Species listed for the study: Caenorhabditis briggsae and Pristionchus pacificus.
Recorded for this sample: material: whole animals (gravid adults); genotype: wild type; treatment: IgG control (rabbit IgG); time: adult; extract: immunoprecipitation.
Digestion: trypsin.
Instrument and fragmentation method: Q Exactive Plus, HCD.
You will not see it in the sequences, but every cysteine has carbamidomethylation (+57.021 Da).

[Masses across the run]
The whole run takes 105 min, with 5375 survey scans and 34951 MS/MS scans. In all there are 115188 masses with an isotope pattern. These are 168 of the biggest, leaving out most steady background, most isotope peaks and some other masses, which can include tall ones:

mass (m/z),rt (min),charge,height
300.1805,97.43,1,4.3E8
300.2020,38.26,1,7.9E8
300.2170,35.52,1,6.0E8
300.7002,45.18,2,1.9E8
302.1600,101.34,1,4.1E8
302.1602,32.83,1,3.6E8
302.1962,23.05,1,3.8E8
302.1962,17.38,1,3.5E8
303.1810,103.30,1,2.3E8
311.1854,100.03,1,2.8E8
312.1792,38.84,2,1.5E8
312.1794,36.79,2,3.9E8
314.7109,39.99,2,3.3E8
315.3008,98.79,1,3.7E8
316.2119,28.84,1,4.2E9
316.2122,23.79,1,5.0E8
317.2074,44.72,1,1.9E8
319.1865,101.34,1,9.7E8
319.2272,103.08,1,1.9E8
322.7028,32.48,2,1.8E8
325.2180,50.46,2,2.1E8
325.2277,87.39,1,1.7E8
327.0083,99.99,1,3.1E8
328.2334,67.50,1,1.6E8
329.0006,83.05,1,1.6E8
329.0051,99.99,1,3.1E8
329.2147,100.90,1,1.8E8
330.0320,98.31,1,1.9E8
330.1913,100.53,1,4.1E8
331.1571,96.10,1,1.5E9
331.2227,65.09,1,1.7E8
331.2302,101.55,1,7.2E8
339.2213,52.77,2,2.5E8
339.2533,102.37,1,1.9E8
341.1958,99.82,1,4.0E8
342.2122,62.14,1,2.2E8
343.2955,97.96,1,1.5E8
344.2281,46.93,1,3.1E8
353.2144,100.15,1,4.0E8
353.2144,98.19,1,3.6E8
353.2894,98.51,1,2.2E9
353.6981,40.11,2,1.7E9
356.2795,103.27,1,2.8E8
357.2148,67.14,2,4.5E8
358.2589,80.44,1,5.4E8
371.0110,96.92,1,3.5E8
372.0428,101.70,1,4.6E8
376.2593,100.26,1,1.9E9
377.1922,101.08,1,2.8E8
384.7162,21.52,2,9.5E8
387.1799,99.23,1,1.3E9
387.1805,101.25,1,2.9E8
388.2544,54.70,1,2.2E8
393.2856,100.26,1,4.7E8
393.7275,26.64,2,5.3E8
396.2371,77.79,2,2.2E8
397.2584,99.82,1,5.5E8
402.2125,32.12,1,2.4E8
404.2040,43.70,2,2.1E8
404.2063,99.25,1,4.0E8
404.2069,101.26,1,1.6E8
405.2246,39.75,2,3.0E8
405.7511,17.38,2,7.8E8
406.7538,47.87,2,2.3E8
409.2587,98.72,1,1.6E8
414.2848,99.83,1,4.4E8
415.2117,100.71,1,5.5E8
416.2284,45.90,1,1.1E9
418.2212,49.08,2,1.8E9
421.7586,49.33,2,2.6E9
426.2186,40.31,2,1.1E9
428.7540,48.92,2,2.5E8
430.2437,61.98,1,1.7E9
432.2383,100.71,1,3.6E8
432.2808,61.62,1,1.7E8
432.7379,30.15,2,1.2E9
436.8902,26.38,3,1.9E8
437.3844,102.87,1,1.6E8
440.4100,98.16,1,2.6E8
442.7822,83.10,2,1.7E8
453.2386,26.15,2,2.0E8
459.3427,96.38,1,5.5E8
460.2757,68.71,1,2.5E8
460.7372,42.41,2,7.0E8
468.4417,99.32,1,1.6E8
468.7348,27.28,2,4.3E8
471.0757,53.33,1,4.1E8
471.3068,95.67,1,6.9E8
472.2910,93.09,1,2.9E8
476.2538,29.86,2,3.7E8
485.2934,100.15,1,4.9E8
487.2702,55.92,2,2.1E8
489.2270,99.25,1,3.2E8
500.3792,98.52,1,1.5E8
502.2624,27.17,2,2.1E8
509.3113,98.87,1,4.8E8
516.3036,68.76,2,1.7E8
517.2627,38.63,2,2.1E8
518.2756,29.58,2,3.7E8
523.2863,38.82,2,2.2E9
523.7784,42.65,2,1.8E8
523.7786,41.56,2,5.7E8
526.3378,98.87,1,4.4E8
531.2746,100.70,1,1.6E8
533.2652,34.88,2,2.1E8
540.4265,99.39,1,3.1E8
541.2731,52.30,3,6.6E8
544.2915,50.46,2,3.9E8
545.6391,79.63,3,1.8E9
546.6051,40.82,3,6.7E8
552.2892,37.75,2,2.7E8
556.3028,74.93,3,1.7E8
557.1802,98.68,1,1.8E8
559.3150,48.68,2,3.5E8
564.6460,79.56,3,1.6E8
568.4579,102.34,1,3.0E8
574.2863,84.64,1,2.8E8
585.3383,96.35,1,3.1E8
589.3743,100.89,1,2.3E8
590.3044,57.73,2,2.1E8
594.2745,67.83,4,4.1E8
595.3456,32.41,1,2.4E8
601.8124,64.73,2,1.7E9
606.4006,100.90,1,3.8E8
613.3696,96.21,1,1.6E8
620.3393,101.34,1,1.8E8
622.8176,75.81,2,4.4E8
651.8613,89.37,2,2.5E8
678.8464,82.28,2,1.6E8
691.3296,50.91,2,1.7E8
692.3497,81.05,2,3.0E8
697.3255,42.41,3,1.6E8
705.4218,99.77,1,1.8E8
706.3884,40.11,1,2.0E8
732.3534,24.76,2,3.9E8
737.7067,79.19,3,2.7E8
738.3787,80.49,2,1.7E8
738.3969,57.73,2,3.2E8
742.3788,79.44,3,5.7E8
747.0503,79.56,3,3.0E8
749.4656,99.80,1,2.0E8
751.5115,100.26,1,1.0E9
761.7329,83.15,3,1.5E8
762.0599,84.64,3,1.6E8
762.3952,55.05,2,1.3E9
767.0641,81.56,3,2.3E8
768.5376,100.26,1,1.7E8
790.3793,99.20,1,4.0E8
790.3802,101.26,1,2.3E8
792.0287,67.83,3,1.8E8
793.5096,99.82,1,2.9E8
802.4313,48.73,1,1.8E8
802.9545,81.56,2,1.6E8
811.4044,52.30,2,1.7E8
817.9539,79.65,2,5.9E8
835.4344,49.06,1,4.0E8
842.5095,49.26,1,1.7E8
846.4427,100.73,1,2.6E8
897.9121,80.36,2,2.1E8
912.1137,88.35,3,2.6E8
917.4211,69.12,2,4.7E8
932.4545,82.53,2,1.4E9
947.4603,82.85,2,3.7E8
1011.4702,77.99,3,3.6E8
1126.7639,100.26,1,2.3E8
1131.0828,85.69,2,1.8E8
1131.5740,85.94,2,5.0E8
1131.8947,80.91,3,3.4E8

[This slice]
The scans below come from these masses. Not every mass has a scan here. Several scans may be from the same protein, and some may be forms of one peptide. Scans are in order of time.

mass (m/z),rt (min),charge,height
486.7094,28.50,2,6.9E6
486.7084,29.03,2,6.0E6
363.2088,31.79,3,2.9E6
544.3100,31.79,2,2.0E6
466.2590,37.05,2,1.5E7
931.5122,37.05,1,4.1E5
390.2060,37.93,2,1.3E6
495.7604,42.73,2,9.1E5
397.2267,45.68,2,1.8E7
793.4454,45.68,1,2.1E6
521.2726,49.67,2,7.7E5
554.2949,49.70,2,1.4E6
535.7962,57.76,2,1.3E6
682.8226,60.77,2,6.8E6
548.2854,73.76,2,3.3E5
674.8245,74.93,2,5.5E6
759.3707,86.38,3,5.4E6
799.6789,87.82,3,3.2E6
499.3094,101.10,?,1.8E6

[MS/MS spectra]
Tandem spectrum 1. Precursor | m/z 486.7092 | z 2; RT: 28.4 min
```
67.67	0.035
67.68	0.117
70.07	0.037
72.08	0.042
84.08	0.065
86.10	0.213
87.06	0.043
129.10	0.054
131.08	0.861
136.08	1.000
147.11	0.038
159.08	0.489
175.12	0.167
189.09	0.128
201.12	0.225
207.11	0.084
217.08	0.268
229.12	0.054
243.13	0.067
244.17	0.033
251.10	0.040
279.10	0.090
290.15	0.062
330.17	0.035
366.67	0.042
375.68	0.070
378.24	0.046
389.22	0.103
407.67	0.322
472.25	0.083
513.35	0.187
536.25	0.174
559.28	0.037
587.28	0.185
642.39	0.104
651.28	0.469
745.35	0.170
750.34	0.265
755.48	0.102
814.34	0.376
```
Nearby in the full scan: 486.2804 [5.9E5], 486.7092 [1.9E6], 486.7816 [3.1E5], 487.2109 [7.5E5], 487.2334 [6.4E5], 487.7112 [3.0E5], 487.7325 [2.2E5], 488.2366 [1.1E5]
Hits:
1) SAYDM[Oxidation]VDR: near certain, 99%
Source protein: Lam-1 (WBGene00098403, A0A2A6CB13, Pristionchus pacificus)
Peak annotations:
```
67.67	0.035 <?>
67.68	0.117 <?>
70.07	0.037 <?>
72.08	0.042 <Imm-V>
84.08	0.065 <?>
86.10	0.213 <?>
87.06	0.043 <?>
129.10	0.054 <?>
131.08	0.861 <a2>
136.08	1.000 <Imm-Y>
147.11	0.038 <?>
159.08	0.489 <b2>
175.12	0.167 <y1>
189.09	0.128 <?>
201.12	0.225 <?>
207.11	0.084 <?>
217.08	0.268 <?>
229.12	0.054 <?>
243.13	0.067 <?>
244.17	0.033 <?>
251.10	0.040 <internal YD-CO>
279.10	0.090 <internal YD>
290.15	0.062 <y2>
330.17	0.035 <?>
366.67	0.042 <?>
375.68	0.070 <y6-CH4SO^2>
378.24	0.046 <?>
389.22	0.103 <y3>
407.67	0.322 <y6^2>
472.25	0.083 <y4-CH4SO>
513.35	0.187 <?>
536.25	0.174 <y4>
559.28	0.037 <?>
587.28	0.185 <y5-CH4SO>
642.39	0.104 <?>
651.28	0.469 <y5>
745.35	0.170 <?>
750.34	0.265 <y6-CH4SO>
755.48	0.102 <?>
814.34	0.376 <y6>
```
Probably mixed in: SEIEPLRK (2+), giving y1 at 147.11; b2 at 217.08; b3 at 330.17; y4 at 513.35; y5 at 642.39; y6 at 755.48

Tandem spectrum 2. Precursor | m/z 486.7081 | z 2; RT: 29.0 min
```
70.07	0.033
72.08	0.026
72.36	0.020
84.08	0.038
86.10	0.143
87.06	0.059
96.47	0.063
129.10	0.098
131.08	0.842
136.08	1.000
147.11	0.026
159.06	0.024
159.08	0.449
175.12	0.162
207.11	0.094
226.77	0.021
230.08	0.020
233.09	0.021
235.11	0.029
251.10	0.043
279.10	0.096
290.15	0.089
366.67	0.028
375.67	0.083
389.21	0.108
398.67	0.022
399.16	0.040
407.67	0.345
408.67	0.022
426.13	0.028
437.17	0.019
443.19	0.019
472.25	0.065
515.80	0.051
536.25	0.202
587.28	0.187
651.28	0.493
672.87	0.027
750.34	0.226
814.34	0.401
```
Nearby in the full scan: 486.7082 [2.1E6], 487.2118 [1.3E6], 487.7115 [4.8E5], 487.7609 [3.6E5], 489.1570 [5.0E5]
The same precursor as scan 1. Shared peaks include scan 1's b2, y1, y2, y3, y4, y5, y6 and y6^2.
Hits:
1) SAYDM[Oxidation]VDR: near certain, 99%
Source protein: Lam-1 (WBGene00098403, A0A2A6CB13, Pristionchus pacificus)
Peak annotations:
```
70.07	0.033 <?>
72.08	0.026 <Imm-V>
72.36	0.020 <?>
84.08	0.038 <?>
86.10	0.143 <?>
87.06	0.059 <?>
96.47	0.063 <?>
129.10	0.098 <?>
131.08	0.842 <a2>
136.08	1.000 <Imm-Y>
147.11	0.026 <?>
159.06	0.024 <?>
159.08	0.449 <b2>
175.12	0.162 <y1>
207.11	0.094 <internal AY-CO>
226.77	0.021 <?>
230.08	0.020 <?>
233.09	0.021 <?>
235.11	0.029 <internal AY>
251.10	0.043 <internal YD-CO>
279.10	0.096 <internal YD>
290.15	0.089 <y2>
366.67	0.028 <?>
375.67	0.083 <y6-CH4SO^2>
389.21	0.108 <y3>
398.67	0.022 <y6-H2O^2>
399.16	0.040 <y6-NH3^2>
407.67	0.345 <y6^2>
408.67	0.022 <?>
426.13	0.028 <internal YDM[Oxidation]>
437.17	0.019 <b4>
443.19	0.019 <y7^2>
472.25	0.065 <y4-CH4SO>
515.80	0.051 <?>
536.25	0.202 <y4>
587.28	0.187 <y5-CH4SO>
651.28	0.493 <y5>
672.87	0.027 <?>
750.34	0.226 <y6-CH4SO>
814.34	0.401 <y6>
```

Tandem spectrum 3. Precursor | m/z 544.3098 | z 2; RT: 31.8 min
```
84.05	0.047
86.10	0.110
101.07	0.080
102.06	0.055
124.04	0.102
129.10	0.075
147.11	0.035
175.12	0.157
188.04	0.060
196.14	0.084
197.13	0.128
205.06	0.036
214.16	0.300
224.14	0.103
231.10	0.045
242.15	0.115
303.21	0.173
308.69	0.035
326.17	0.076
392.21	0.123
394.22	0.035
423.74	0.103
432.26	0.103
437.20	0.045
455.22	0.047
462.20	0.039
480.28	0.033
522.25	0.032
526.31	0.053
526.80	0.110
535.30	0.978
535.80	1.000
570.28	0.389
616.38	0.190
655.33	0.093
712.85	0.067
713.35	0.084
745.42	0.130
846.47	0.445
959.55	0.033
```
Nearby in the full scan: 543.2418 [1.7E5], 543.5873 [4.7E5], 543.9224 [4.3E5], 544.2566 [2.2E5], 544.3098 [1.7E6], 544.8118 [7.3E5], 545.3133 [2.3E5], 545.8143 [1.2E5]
Hits:
1) QLTEAIEKR: near certain, 99%
Source protein: Lam-1 (WBGene00098403, A0A2A6CB13, Pristionchus pacificus)
Peak annotations:
```
84.05	0.047 <Imm-E-H2O>
86.10	0.110 <Imm-L/I>
101.07	0.080 <a1>
102.06	0.055 <Imm-E>
124.04	0.102 <?>
129.10	0.075 <?>
147.11	0.035 <?>
175.12	0.157 <y1>
188.04	0.060 <?>
196.14	0.084 <?>
197.13	0.128 <?>
205.06	0.036 <?>
214.16	0.300 <a2>
224.14	0.103 <b2-H2O>
231.10	0.045 <internal TE>
242.15	0.115 <b2>
303.21	0.173 <y2>
308.69	0.035 <y5^2>
326.17	0.076 <b3-NH3>
392.21	0.123 <?>
394.22	0.035 <?>
423.74	0.103 <y7^2>
432.26	0.103 <y3>
437.20	0.045 <?>
455.22	0.047 <b4-NH3>
462.20	0.039 <?>
480.28	0.033 <y8^2>
522.25	0.032 <?>
526.31	0.053 <?>
526.80	0.110 <?>
535.30	0.978 <p-H2O^2>
535.80	1.000 <p-NH3^2>
570.28	0.389 <?>
616.38	0.190 <y5>
655.33	0.093 <?>
712.85	0.067 <?>
713.35	0.084 <?>
745.42	0.130 <y6>
846.47	0.445 <y7>
959.55	0.033 <y8>
```

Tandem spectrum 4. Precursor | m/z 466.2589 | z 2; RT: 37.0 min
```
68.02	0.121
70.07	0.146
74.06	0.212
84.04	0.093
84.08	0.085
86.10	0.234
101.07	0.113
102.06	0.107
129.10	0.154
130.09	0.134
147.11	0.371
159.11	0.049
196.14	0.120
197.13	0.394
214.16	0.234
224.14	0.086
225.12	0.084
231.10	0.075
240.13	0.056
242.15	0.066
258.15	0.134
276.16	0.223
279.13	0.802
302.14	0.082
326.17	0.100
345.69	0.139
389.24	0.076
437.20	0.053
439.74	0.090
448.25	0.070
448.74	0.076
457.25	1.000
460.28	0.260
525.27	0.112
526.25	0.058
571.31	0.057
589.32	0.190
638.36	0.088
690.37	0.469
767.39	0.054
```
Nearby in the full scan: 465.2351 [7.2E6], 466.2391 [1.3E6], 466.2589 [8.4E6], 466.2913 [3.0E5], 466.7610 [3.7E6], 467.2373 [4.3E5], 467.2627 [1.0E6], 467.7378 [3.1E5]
Relative to scan 3, the neutral mass is about 156.10 Da lighter. The peaks in common include scan 3's b2. Shifted by that mass: that scan's y2 to 147.11 (y1 here), y3 to 276.16 (y2 here), y5 to 460.28 (y4 here), y6 to 589.32 (y5 here), y7 to 690.37 (y6 here).
Hits:
1) QLTEAIEK: near certain, 99%
Source protein: Lam-1 (WBGene00098403, A0A2A6CB13, Pristionchus pacificus)
Peak annotations:
```
68.02	0.121 <?>
70.07	0.146 <?>
74.06	0.212 <Imm-T>
84.04	0.093 <Imm-E-H2O>
84.08	0.085 <Imm-K-NH3>
86.10	0.234 <Imm-L/I>
101.07	0.113 <a1>
102.06	0.107 <Imm-E>
129.10	0.154 <y1-H2O>
130.09	0.134 <y1-NH3>
147.11	0.371 <y1>
159.11	0.049 <?>
196.14	0.120 <?>
197.13	0.394 <?>
214.16	0.234 <a2>
224.14	0.086 <b2-H2O>
225.12	0.084 <b2-NH3>
231.10	0.075 <internal TE>
240.13	0.056 <?>
242.15	0.066 <b2>
258.15	0.134 <y2-H2O>
276.16	0.223 <y2>
279.13	0.802 <?>
302.14	0.082 <internal TEA>
326.17	0.100 <b3-NH3>
345.69	0.139 <y6^2>
389.24	0.076 <y3>
437.20	0.053 <?>
439.74	0.090 <?>
448.25	0.070 <?>
448.74	0.076 <?>
457.25	1.000 <p-H2O^2>
460.28	0.260 <y4>
525.27	0.112 <b5-H2O>
526.25	0.058 <b5-NH3>
571.31	0.057 <y5-H2O>
589.32	0.190 <y5>
638.36	0.088 <b6-H2O>
690.37	0.469 <y6>
767.39	0.054 <b7-H2O>
```

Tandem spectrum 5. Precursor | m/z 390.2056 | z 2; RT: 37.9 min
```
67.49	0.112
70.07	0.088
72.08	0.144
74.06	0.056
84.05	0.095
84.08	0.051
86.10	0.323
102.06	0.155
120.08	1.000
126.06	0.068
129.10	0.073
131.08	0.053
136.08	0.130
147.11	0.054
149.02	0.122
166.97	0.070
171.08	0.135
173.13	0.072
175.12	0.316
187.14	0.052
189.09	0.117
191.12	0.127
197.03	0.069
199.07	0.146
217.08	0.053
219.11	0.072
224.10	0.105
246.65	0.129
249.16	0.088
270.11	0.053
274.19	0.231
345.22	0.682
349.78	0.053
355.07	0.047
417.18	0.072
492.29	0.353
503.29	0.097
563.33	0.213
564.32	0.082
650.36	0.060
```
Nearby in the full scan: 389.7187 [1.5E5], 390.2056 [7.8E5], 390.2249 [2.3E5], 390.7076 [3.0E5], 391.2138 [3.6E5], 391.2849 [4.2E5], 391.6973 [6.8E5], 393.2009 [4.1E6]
Hits:
1) ESAFAVR: very likely, 95%
Source protein: Gop-3 (WBGene00108178, A0A2A6BWA2, Pristionchus pacificus)
Peak annotations:
```
67.49	0.112 <?>
70.07	0.088 <?>
72.08	0.144 <Imm-V>
74.06	0.056 <?>
84.05	0.095 <Imm-E-H2O>
84.08	0.051 <?>
86.10	0.323 <?>
102.06	0.155 <a1>
120.08	1.000 <Imm-F>
126.06	0.068 <?>
129.10	0.073 <?>
131.08	0.053 <?>
136.08	0.130 <?>
147.11	0.054 <?>
149.02	0.122 <?>
166.97	0.070 <?>
171.08	0.135 <?>
173.13	0.072 <?>
175.12	0.316 <y1>
187.14	0.052 <?>
189.09	0.117 <a2>
191.12	0.127 <internal AF-CO>
197.03	0.069 <?>
199.07	0.146 <b2-H2O>
217.08	0.053 <b2>
219.11	0.072 <internal AF>
224.10	0.105 <?>
246.65	0.129 <y4^2>
249.16	0.088 <?>
270.11	0.053 <b3-H2O>
274.19	0.231 <y2>
345.22	0.682 <y3>
349.78	0.053 <?>
355.07	0.047 <?>
417.18	0.072 <b4-H2O>
492.29	0.353 <y4>
503.29	0.097 <?>
563.33	0.213 <y5>
564.32	0.082 <?>
650.36	0.060 <y6>
```

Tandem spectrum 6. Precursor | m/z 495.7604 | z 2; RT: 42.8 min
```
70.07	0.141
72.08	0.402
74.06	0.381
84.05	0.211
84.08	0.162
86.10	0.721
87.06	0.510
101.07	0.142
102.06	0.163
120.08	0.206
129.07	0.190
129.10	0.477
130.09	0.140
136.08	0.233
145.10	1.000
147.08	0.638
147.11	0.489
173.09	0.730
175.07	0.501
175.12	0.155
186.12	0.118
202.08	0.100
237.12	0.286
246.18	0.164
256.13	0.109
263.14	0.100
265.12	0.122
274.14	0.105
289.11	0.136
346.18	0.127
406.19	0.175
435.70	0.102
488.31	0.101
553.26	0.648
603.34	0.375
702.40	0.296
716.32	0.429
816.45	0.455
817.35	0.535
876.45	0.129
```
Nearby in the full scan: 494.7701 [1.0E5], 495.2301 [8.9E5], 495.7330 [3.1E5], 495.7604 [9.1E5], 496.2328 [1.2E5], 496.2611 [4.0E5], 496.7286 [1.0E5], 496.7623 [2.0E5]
Hits:
1) SSNVDELVK: near certain, 99%
Source protein: Gop-3 (WBGene00108178, A0A2A6BWA2, Pristionchus pacificus)
Peak annotations:
```
70.07	0.141 <?>
72.08	0.402 <Imm-V>
74.06	0.381 <?>
84.05	0.211 <Imm-E-H2O>
84.08	0.162 <Imm-K-NH3>
86.10	0.721 <Imm-L/I>
87.06	0.510 <Imm-N>
101.07	0.142 <?>
102.06	0.163 <Imm-E>
120.08	0.206 <?>
129.07	0.190 <?>
129.10	0.477 <y1-H2O>
130.09	0.140 <y1-NH3>
136.08	0.233 <?>
145.10	1.000 <?>
147.08	0.638 <a2>
147.11	0.489 <y1>
173.09	0.730 <?>
175.07	0.501 <b2>
175.12	0.155 <?>
186.12	0.118 <?>
202.08	0.100 <?>
237.12	0.286 <?>
246.18	0.164 <y2>
256.13	0.109 <?>
263.14	0.100 <?>
265.12	0.122 <?>
274.14	0.105 <?>
289.11	0.136 <b3>
346.18	0.127 <?>
406.19	0.175 <?>
435.70	0.102 <?>
488.31	0.101 <y4>
553.26	0.648 <?>
603.34	0.375 <y5>
702.40	0.296 <y6>
716.32	0.429 <?>
816.45	0.455 <y7>
817.35	0.535 <?>
876.45	0.129 <?>
```

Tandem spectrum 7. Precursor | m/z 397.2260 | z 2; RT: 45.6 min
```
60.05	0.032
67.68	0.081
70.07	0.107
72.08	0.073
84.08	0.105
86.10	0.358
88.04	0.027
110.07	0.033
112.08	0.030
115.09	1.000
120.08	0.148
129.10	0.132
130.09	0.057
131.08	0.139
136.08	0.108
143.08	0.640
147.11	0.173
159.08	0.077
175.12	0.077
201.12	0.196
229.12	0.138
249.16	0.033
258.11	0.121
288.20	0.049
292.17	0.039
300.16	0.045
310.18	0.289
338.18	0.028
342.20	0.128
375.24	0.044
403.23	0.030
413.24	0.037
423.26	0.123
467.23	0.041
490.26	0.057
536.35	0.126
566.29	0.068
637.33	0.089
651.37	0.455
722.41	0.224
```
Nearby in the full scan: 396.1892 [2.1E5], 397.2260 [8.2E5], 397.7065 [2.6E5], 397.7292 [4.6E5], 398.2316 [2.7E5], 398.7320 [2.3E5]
Hits:
1) AADLLYK: near certain, 99%
Source protein: Lam-1 (WBGene00098403, A0A2A6CB13, Pristionchus pacificus)
Peak annotations:
```
60.05	0.032 <?>
67.68	0.081 <?>
70.07	0.107 <?>
72.08	0.073 <?>
84.08	0.105 <Imm-K-NH3>
86.10	0.358 <Imm-L/I>
88.04	0.027 <Imm-D>
110.07	0.033 <?>
112.08	0.030 <?>
115.09	1.000 <a2>
120.08	0.148 <?>
129.10	0.132 <y1-H2O>
130.09	0.057 <y1-NH3>
131.08	0.139 <?>
136.08	0.108 <Imm-Y>
143.08	0.640 <b2>
147.11	0.173 <y1>
159.08	0.077 <?>
175.12	0.077 <?>
201.12	0.196 <internal DL-CO>
229.12	0.138 <internal DL>
249.16	0.033 <?>
258.11	0.121 <b3>
288.20	0.049 <?>
292.17	0.039 <y2-H2O>
300.16	0.045 <internal ADL>
310.18	0.289 <y2>
338.18	0.028 <?>
342.20	0.128 <internal DLL>
375.24	0.044 <?>
403.23	0.030 <?>
413.24	0.037 <internal ADLL>
423.26	0.123 <y3>
467.23	0.041 <?>
490.26	0.057 <?>
536.35	0.126 <y4>
566.29	0.068 <?>
637.33	0.089 <?>
651.37	0.455 <y5>
722.41	0.224 <y6>
```

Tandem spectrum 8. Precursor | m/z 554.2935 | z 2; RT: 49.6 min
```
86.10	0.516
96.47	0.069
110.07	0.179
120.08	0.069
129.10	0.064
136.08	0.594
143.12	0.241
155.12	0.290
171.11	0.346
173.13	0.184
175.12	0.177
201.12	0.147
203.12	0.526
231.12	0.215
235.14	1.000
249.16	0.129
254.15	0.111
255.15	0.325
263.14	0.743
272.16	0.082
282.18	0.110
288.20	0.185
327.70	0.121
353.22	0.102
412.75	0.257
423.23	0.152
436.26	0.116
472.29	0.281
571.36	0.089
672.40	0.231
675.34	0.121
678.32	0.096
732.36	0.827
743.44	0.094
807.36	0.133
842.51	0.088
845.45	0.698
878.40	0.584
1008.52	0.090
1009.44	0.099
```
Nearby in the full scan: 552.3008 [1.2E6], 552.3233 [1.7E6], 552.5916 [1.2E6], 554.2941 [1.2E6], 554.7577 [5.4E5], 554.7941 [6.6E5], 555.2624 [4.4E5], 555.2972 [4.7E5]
Hits:
1) VYLGGQSDLR: near certain, 99%
Source protein: Gop-3 (WBGene00108178, A0A2A6BWA2, Pristionchus pacificus)
Peak annotations:
```
86.10	0.516 <Imm-L/I>
96.47	0.069 <?>
110.07	0.179 <?>
120.08	0.069 <?>
129.10	0.064 <?>
136.08	0.594 <Imm-Y>
143.12	0.241 <internal LG-CO>
155.12	0.290 <?>
171.11	0.346 <internal LG>
173.13	0.184 <?>
175.12	0.177 <y1>
201.12	0.147 <?>
203.12	0.526 <?>
231.12	0.215 <?>
235.14	1.000 <a2>
249.16	0.129 <?>
254.15	0.111 <?>
255.15	0.325 <?>
263.14	0.743 <b2>
272.16	0.082 <?>
282.18	0.110 <?>
288.20	0.185 <y2>
327.70	0.121 <?>
353.22	0.102 <?>
412.75	0.257 <?>
423.23	0.152 <y8^2>
436.26	0.116 <?>
472.29	0.281 <?>
571.36	0.089 <?>
672.40	0.231 <?>
675.34	0.121 <y6>
678.32	0.096 <?>
732.36	0.827 <y7>
743.44	0.094 <?>
807.36	0.133 <?>
842.51	0.088 <?>
845.45	0.698 <y8>
878.40	0.584 <?>
1008.52	0.090 <y9>
1009.44	0.099 <?>
```
Probably mixed in: VMAEDTWTR (2+), giving b2 at 231.12; y5 at 678.32; y6 at 807.36; y7 at 878.40; y8 at 1009.44

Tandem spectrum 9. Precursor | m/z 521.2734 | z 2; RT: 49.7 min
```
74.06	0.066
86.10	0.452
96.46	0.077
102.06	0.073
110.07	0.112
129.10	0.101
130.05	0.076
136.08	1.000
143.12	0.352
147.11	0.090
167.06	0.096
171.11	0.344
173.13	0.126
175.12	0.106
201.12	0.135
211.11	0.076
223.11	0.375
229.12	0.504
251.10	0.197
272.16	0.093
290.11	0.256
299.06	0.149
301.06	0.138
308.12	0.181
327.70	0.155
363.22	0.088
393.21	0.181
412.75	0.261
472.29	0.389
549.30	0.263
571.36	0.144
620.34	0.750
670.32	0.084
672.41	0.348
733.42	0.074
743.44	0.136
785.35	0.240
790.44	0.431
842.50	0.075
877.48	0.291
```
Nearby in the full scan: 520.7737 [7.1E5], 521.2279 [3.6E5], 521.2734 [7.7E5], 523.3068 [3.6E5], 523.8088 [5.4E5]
Hits:
1) YSGIASSLSR with an M+1 precursor: near certain, 99%
Source protein: Gop-3 (WBGene00108178, A0A2A6BWA2, Pristionchus pacificus)
Peak annotations:
```
74.06	0.066 <?>
86.10	0.452 <Imm-L/I>
96.46	0.077 <?>
102.06	0.073 <?>
110.07	0.112 <?>
129.10	0.101 <?>
130.05	0.076 <?>
136.08	1.000 <Imm-Y>
143.12	0.352 <internal GI-CO>
147.11	0.090 <?>
167.06	0.096 <?>
171.11	0.344 <internal GI>
173.13	0.126 <internal SL-CO>
175.12	0.106 <y1>
201.12	0.135 <internal SL>
211.11	0.076 <?>
223.11	0.375 <a2>
229.12	0.504 <?>
251.10	0.197 <b2>
272.16	0.093 <internal IAS>
290.11	0.256 <b3-H2O>
299.06	0.149 <?>
301.06	0.138 <?>
308.12	0.181 <b3>
327.70	0.155 <?>
363.22	0.088 <?>
393.21	0.181 <?>
412.75	0.261 <?>
472.29	0.389 <?>
549.30	0.263 <y5>
571.36	0.144 <?>
620.34	0.750 <y6>
670.32	0.084 <?>
672.41	0.348 <?>
733.42	0.074 <y7>
743.44	0.136 <?>
785.35	0.240 <?>
790.44	0.431 <y8>
842.50	0.075 <?>
877.48	0.291 <y9>
```

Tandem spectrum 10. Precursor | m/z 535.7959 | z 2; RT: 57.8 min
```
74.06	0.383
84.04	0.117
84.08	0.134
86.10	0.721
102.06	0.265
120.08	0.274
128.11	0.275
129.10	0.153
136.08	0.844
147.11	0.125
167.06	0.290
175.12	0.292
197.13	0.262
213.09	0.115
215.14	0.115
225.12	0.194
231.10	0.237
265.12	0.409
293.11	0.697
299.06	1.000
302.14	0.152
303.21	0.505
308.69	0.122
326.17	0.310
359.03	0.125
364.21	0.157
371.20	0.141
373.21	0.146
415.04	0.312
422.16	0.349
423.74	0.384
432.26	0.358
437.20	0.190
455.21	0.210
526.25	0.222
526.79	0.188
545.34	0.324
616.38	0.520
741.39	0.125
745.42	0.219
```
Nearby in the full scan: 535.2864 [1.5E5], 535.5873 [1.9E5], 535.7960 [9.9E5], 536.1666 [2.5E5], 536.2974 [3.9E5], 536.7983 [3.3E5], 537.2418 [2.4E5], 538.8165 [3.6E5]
Relative to scan 3, this peptide measures about 17.03 Da lighter. Shared peaks include that scan's y1, y2, y3, y5, y5^2, y6 and y7^2. Moved by the same mass: that scan's b2 to 225.12.
Hits:
1) [Gln->pyro-Glu]-QLTEAIEKR: near certain, 99%
Source protein: Lam-1 (WBGene00098403, A0A2A6CB13, Pristionchus pacificus)
Peak annotations:
```
74.06	0.383 <Imm-T>
84.04	0.117 <a1>
84.08	0.134 <Imm-K-NH3>
86.10	0.721 <Imm-L/I>
102.06	0.265 <Imm-E>
120.08	0.274 <?>
128.11	0.275 <?>
129.10	0.153 <?>
136.08	0.844 <?>
147.11	0.125 <?>
167.06	0.290 <?>
175.12	0.292 <y1>
197.13	0.262 <a2>
213.09	0.115 <internal TE-H2O>
215.14	0.115 <internal LT>
225.12	0.194 <b2>
231.10	0.237 <internal TE>
265.12	0.409 <?>
293.11	0.697 <?>
299.06	1.000 <?>
302.14	0.152 <internal TEA>
303.21	0.505 <y2>
308.69	0.122 <y5^2>
326.17	0.310 <b3>
359.03	0.125 <?>
364.21	0.157 <y6-H2O^2>
371.20	0.141 <?>
373.21	0.146 <y6^2>
415.04	0.312 <?>
422.16	0.349 <?>
423.74	0.384 <y7^2>
432.26	0.358 <y3>
437.20	0.190 <b4-H2O>
455.21	0.210 <b4>
526.25	0.222 <b5>
526.79	0.188 <p-H2O^2>
545.34	0.324 <y4>
616.38	0.520 <y5>
741.39	0.125 <?>
745.42	0.219 <y6>
```

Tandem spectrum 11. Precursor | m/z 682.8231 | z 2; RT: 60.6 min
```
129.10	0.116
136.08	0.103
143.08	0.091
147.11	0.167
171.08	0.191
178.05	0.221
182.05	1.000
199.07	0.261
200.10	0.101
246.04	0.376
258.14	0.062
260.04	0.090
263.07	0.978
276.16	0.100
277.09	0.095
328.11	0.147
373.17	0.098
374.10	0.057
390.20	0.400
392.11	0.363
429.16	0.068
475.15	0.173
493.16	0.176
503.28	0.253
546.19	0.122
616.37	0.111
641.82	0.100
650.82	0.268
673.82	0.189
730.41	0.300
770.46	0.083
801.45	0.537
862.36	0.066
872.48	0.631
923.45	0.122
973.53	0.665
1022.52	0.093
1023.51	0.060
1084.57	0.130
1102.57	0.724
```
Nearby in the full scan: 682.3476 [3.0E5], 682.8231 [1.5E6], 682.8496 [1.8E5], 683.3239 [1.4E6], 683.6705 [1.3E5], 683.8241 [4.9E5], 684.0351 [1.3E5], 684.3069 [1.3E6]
Hits:
1) DM[Oxidation]ETAANLLNEK: near certain, 99%
Source protein: Lam-1 (WBGene00098403, A0A2A6CB13, Pristionchus pacificus)
Peak annotations:
```
129.10	0.116 <y1-H2O>
136.08	0.103 <?>
143.08	0.091 <internal AA>
147.11	0.167 <y1>
171.08	0.191 <?>
178.05	0.221 <?>
182.05	1.000 <?>
199.07	0.261 <b2-CH4SO>
200.10	0.101 <?>
246.04	0.376 <?>
258.14	0.062 <y2-H2O>
260.04	0.090 <?>
263.07	0.978 <b2>
276.16	0.100 <y2>
277.09	0.095 <internal M[Oxidation]E>
328.11	0.147 <b3-CH4SO>
373.17	0.098 <y3-NH3>
374.10	0.057 <b3-H2O>
390.20	0.400 <y3>
392.11	0.363 <b3>
429.16	0.068 <b4-CH4SO>
475.15	0.173 <b4-H2O>
493.16	0.176 <b4>
503.28	0.253 <y4>
546.19	0.122 <b5-H2O>
616.37	0.111 <y5>
641.82	0.100 <?>
650.82	0.268 <p-CH4SO^2>
673.82	0.189 <p-H2O^2>
730.41	0.300 <y6>
770.46	0.083 <?>
801.45	0.537 <y7>
862.36	0.066 <b8>
872.48	0.631 <y8>
923.45	0.122 <?>
973.53	0.665 <y9>
1022.52	0.093 <?>
1023.51	0.060 <?>
1084.57	0.130 <y10-H2O>
1102.57	0.724 <y10>
```

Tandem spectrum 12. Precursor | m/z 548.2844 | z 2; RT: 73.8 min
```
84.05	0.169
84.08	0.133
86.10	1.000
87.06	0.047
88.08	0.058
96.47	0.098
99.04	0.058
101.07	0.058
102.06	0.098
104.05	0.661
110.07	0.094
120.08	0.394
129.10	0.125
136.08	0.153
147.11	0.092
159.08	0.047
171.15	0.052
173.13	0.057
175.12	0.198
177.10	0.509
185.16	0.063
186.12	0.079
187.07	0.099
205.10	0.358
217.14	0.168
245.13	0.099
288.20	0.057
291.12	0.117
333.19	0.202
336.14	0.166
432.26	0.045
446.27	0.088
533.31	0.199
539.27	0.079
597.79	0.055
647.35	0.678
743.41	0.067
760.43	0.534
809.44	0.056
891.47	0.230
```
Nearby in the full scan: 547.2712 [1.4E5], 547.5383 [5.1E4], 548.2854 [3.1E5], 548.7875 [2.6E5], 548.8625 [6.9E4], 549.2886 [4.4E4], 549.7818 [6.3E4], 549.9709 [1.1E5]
Hits:
1) GFMLNSIGTR: near certain, 99%
Source protein: Gop-3 (WBGene00108178, A0A2A6BWA2, Pristionchus pacificus)
Peak annotations:
```
84.05	0.169 <?>
84.08	0.133 <?>
86.10	1.000 <Imm-L/I>
87.06	0.047 <Imm-N>
88.08	0.058 <?>
96.47	0.098 <?>
99.04	0.058 <?>
101.07	0.058 <?>
102.06	0.098 <?>
104.05	0.661 <Imm-M>
110.07	0.094 <?>
120.08	0.394 <Imm-F>
129.10	0.125 <?>
136.08	0.153 <?>
147.11	0.092 <?>
159.08	0.047 <internal GT>
171.15	0.052 <?>
173.13	0.057 <?>
175.12	0.198 <y1>
177.10	0.509 <a2>
185.16	0.063 <?>
186.12	0.079 <?>
187.07	0.099 <?>
205.10	0.358 <b2>
217.14	0.168 <internal ML-CO>
245.13	0.099 <internal ML>
288.20	0.057 <?>
291.12	0.117 <?>
333.19	0.202 <y3>
336.14	0.166 <b3>
432.26	0.045 <?>
446.27	0.088 <y4>
533.31	0.199 <y5>
539.27	0.079 <p-H2O^2>
597.79	0.055 <?>
647.35	0.678 <y6>
743.41	0.067 <y7-NH3>
760.43	0.534 <y7>
809.44	0.056 <?>
891.47	0.230 <y8>
```

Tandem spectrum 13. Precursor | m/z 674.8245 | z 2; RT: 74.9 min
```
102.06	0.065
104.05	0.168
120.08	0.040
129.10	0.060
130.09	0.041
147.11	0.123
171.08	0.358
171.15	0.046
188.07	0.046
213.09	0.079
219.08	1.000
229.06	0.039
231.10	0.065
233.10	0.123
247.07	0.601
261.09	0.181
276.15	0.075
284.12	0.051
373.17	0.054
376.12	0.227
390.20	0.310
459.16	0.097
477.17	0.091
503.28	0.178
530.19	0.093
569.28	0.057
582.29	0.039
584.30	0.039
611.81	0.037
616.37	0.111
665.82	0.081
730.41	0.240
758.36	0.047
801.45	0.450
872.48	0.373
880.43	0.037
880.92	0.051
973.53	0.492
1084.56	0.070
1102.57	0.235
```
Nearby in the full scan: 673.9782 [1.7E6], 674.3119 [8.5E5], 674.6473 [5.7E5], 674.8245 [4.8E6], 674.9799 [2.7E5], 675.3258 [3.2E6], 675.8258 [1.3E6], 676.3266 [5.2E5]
Against scan 11, the neutral mass is about 16.00 Da lighter. Recurring here: scan 11's y3, y4, y5, y6, y7, y8, y9 and y10. Moved by the same mass: scan 11's b2 to 247.07, b3 to 376.12, b4 to 477.17.
Hits:
1) DMETAANLLNEK: near certain, 99%
Source protein: Lam-1 (WBGene00098403, A0A2A6CB13, Pristionchus pacificus)
Peak annotations:
```
102.06	0.065 <Imm-E>
104.05	0.168 <Imm-M>
120.08	0.040 <?>
129.10	0.060 <y1-H2O>
130.09	0.041 <y1-NH3>
147.11	0.123 <y1>
171.08	0.358 <?>
171.15	0.046 <?>
188.07	0.046 <?>
213.09	0.079 <internal ET-H2O>
219.08	1.000 <a2>
229.06	0.039 <b2-H2O>
231.10	0.065 <internal ET>
233.10	0.123 <internal ME-CO>
247.07	0.601 <b2>
261.09	0.181 <internal ME>
276.15	0.075 <y2>
284.12	0.051 <?>
373.17	0.054 <y3-NH3>
376.12	0.227 <b3>
390.20	0.310 <y3>
459.16	0.097 <b4-H2O>
477.17	0.091 <b4>
503.28	0.178 <y4>
530.19	0.093 <b5-H2O>
569.28	0.057 <?>
582.29	0.039 <?>
584.30	0.039 <?>
611.81	0.037 <?>
616.37	0.111 <y5>
665.82	0.081 <p-H2O^2>
730.41	0.240 <y6>
758.36	0.047 <?>
801.45	0.450 <y7>
872.48	0.373 <y8>
880.43	0.037 <?>
880.92	0.051 <?>
973.53	0.492 <y9>
1084.56	0.070 <y10-H2O>
1102.57	0.235 <y10>
```

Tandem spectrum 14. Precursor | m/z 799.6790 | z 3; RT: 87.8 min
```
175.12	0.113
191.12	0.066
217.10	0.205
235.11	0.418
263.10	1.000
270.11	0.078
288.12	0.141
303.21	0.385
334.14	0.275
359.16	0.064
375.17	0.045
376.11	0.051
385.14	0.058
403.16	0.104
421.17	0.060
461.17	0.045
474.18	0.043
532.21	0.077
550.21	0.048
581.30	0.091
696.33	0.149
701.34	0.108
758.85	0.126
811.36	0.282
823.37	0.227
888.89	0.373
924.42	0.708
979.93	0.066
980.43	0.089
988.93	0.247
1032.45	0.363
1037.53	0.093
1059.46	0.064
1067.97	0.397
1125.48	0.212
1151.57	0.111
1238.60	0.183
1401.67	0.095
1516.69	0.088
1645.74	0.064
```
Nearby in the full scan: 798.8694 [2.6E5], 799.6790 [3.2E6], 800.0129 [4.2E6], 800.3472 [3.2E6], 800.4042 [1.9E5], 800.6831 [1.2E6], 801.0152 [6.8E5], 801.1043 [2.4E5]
Hits:
1) FDASEAMEDYSNLLDDYDKR: near certain, 99%
Source protein: Lam-1 (WBGene00098403, A0A2A6CB13, Pristionchus pacificus)
Peak annotations:
```
175.12	0.113 <y1>
191.12	0.066 <?>
217.10	0.205 <?>
235.11	0.418 <a2>
263.10	1.000 <b2>
270.11	0.078 <internal ASE-H2O>
288.12	0.141 <internal ASE>
303.21	0.385 <y2>
334.14	0.275 <b3>
359.16	0.064 <internal ASEA>
375.17	0.045 <?>
376.11	0.051 <?>
385.14	0.058 <?>
403.16	0.104 <b4-H2O>
421.17	0.060 <b4>
461.17	0.045 <?>
474.18	0.043 <?>
532.21	0.077 <b5-H2O>
550.21	0.048 <b5>
581.30	0.091 <y4>
696.33	0.149 <y5>
701.34	0.108 <y11^2>
758.85	0.126 <y12^2>
811.36	0.282 <y6>
823.37	0.227 <y13^2>
888.89	0.373 <y14^2>
924.42	0.708 <?>
979.93	0.066 <y16-H2O^2>
980.43	0.089 <y16-NH3^2>
988.93	0.247 <y16^2>
1032.45	0.363 <y17^2>
1037.53	0.093 <y8>
1059.46	0.064 <y18-NH3^2>
1067.97	0.397 <y18^2>
1125.48	0.212 <y19^2>
1151.57	0.111 <y9>
1238.60	0.183 <y10>
1401.67	0.095 <y11>
1516.69	0.088 <y12>
1645.74	0.064 <y13>
```

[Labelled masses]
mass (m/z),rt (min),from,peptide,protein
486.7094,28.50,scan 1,SAYDM[Oxidation]VDR,Lam-1 (A0A2A6CB13)
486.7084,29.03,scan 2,SAYDM[Oxidation]VDR,Lam-1 (A0A2A6CB13)
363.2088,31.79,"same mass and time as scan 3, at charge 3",QLTEAIEKR,Lam-1 (A0A2A6CB13)
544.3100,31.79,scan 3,QLTEAIEKR,Lam-1 (A0A2A6CB13)
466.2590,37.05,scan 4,QLTEAIEK,Lam-1 (A0A2A6CB13)
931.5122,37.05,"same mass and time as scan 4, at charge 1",QLTEAIEK,Lam-1 (A0A2A6CB13)
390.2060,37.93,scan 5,ESAFAVR,Gop-3 (A0A2A6BWA2)
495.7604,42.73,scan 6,SSNVDELVK,Gop-3 (A0A2A6BWA2)
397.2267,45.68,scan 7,AADLLYK,Lam-1 (A0A2A6CB13)
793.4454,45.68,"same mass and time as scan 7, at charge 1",AADLLYK,Lam-1 (A0A2A6CB13)
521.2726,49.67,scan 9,YSGIASSLSR with an M+1 precursor,Gop-3 (A0A2A6BWA2)
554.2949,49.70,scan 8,VYLGGQSDLR,Gop-3 (A0A2A6BWA2)
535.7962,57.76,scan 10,[Gln->pyro-Glu]-QLTEAIEKR,Lam-1 (A0A2A6CB13)
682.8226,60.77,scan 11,DM[Oxidation]ETAANLLNEK,Lam-1 (A0A2A6CB13)
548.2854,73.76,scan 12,GFMLNSIGTR,Gop-3 (A0A2A6BWA2)
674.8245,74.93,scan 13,DMETAANLLNEK,Lam-1 (A0A2A6CB13)
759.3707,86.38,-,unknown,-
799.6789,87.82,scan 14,FDASEAMEDYSNLLDDYDKR,Lam-1 (A0A2A6CB13)
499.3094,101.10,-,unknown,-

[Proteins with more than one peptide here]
- Scans 1, 2, 3, 4, 7, 10, 11, 13 and 14: 6 peptides of Lam-1 (WBGene00098403, A0A2A6CB13, Pristionchus pacificus). These scans cover residues 1609-1616, 1634-1645, 1663-1669, 1683-1702 and 1705-1713 of its 2054 residues.
- Scans 5, 6, 8, 9 and 12: 5 peptides of Gop-3 (WBGene00108178, A0A2A6BWA2, Pristionchus pacificus). These scans cover residues 55-63, 166-175, 223-229 and 320-339 of its 441 residues.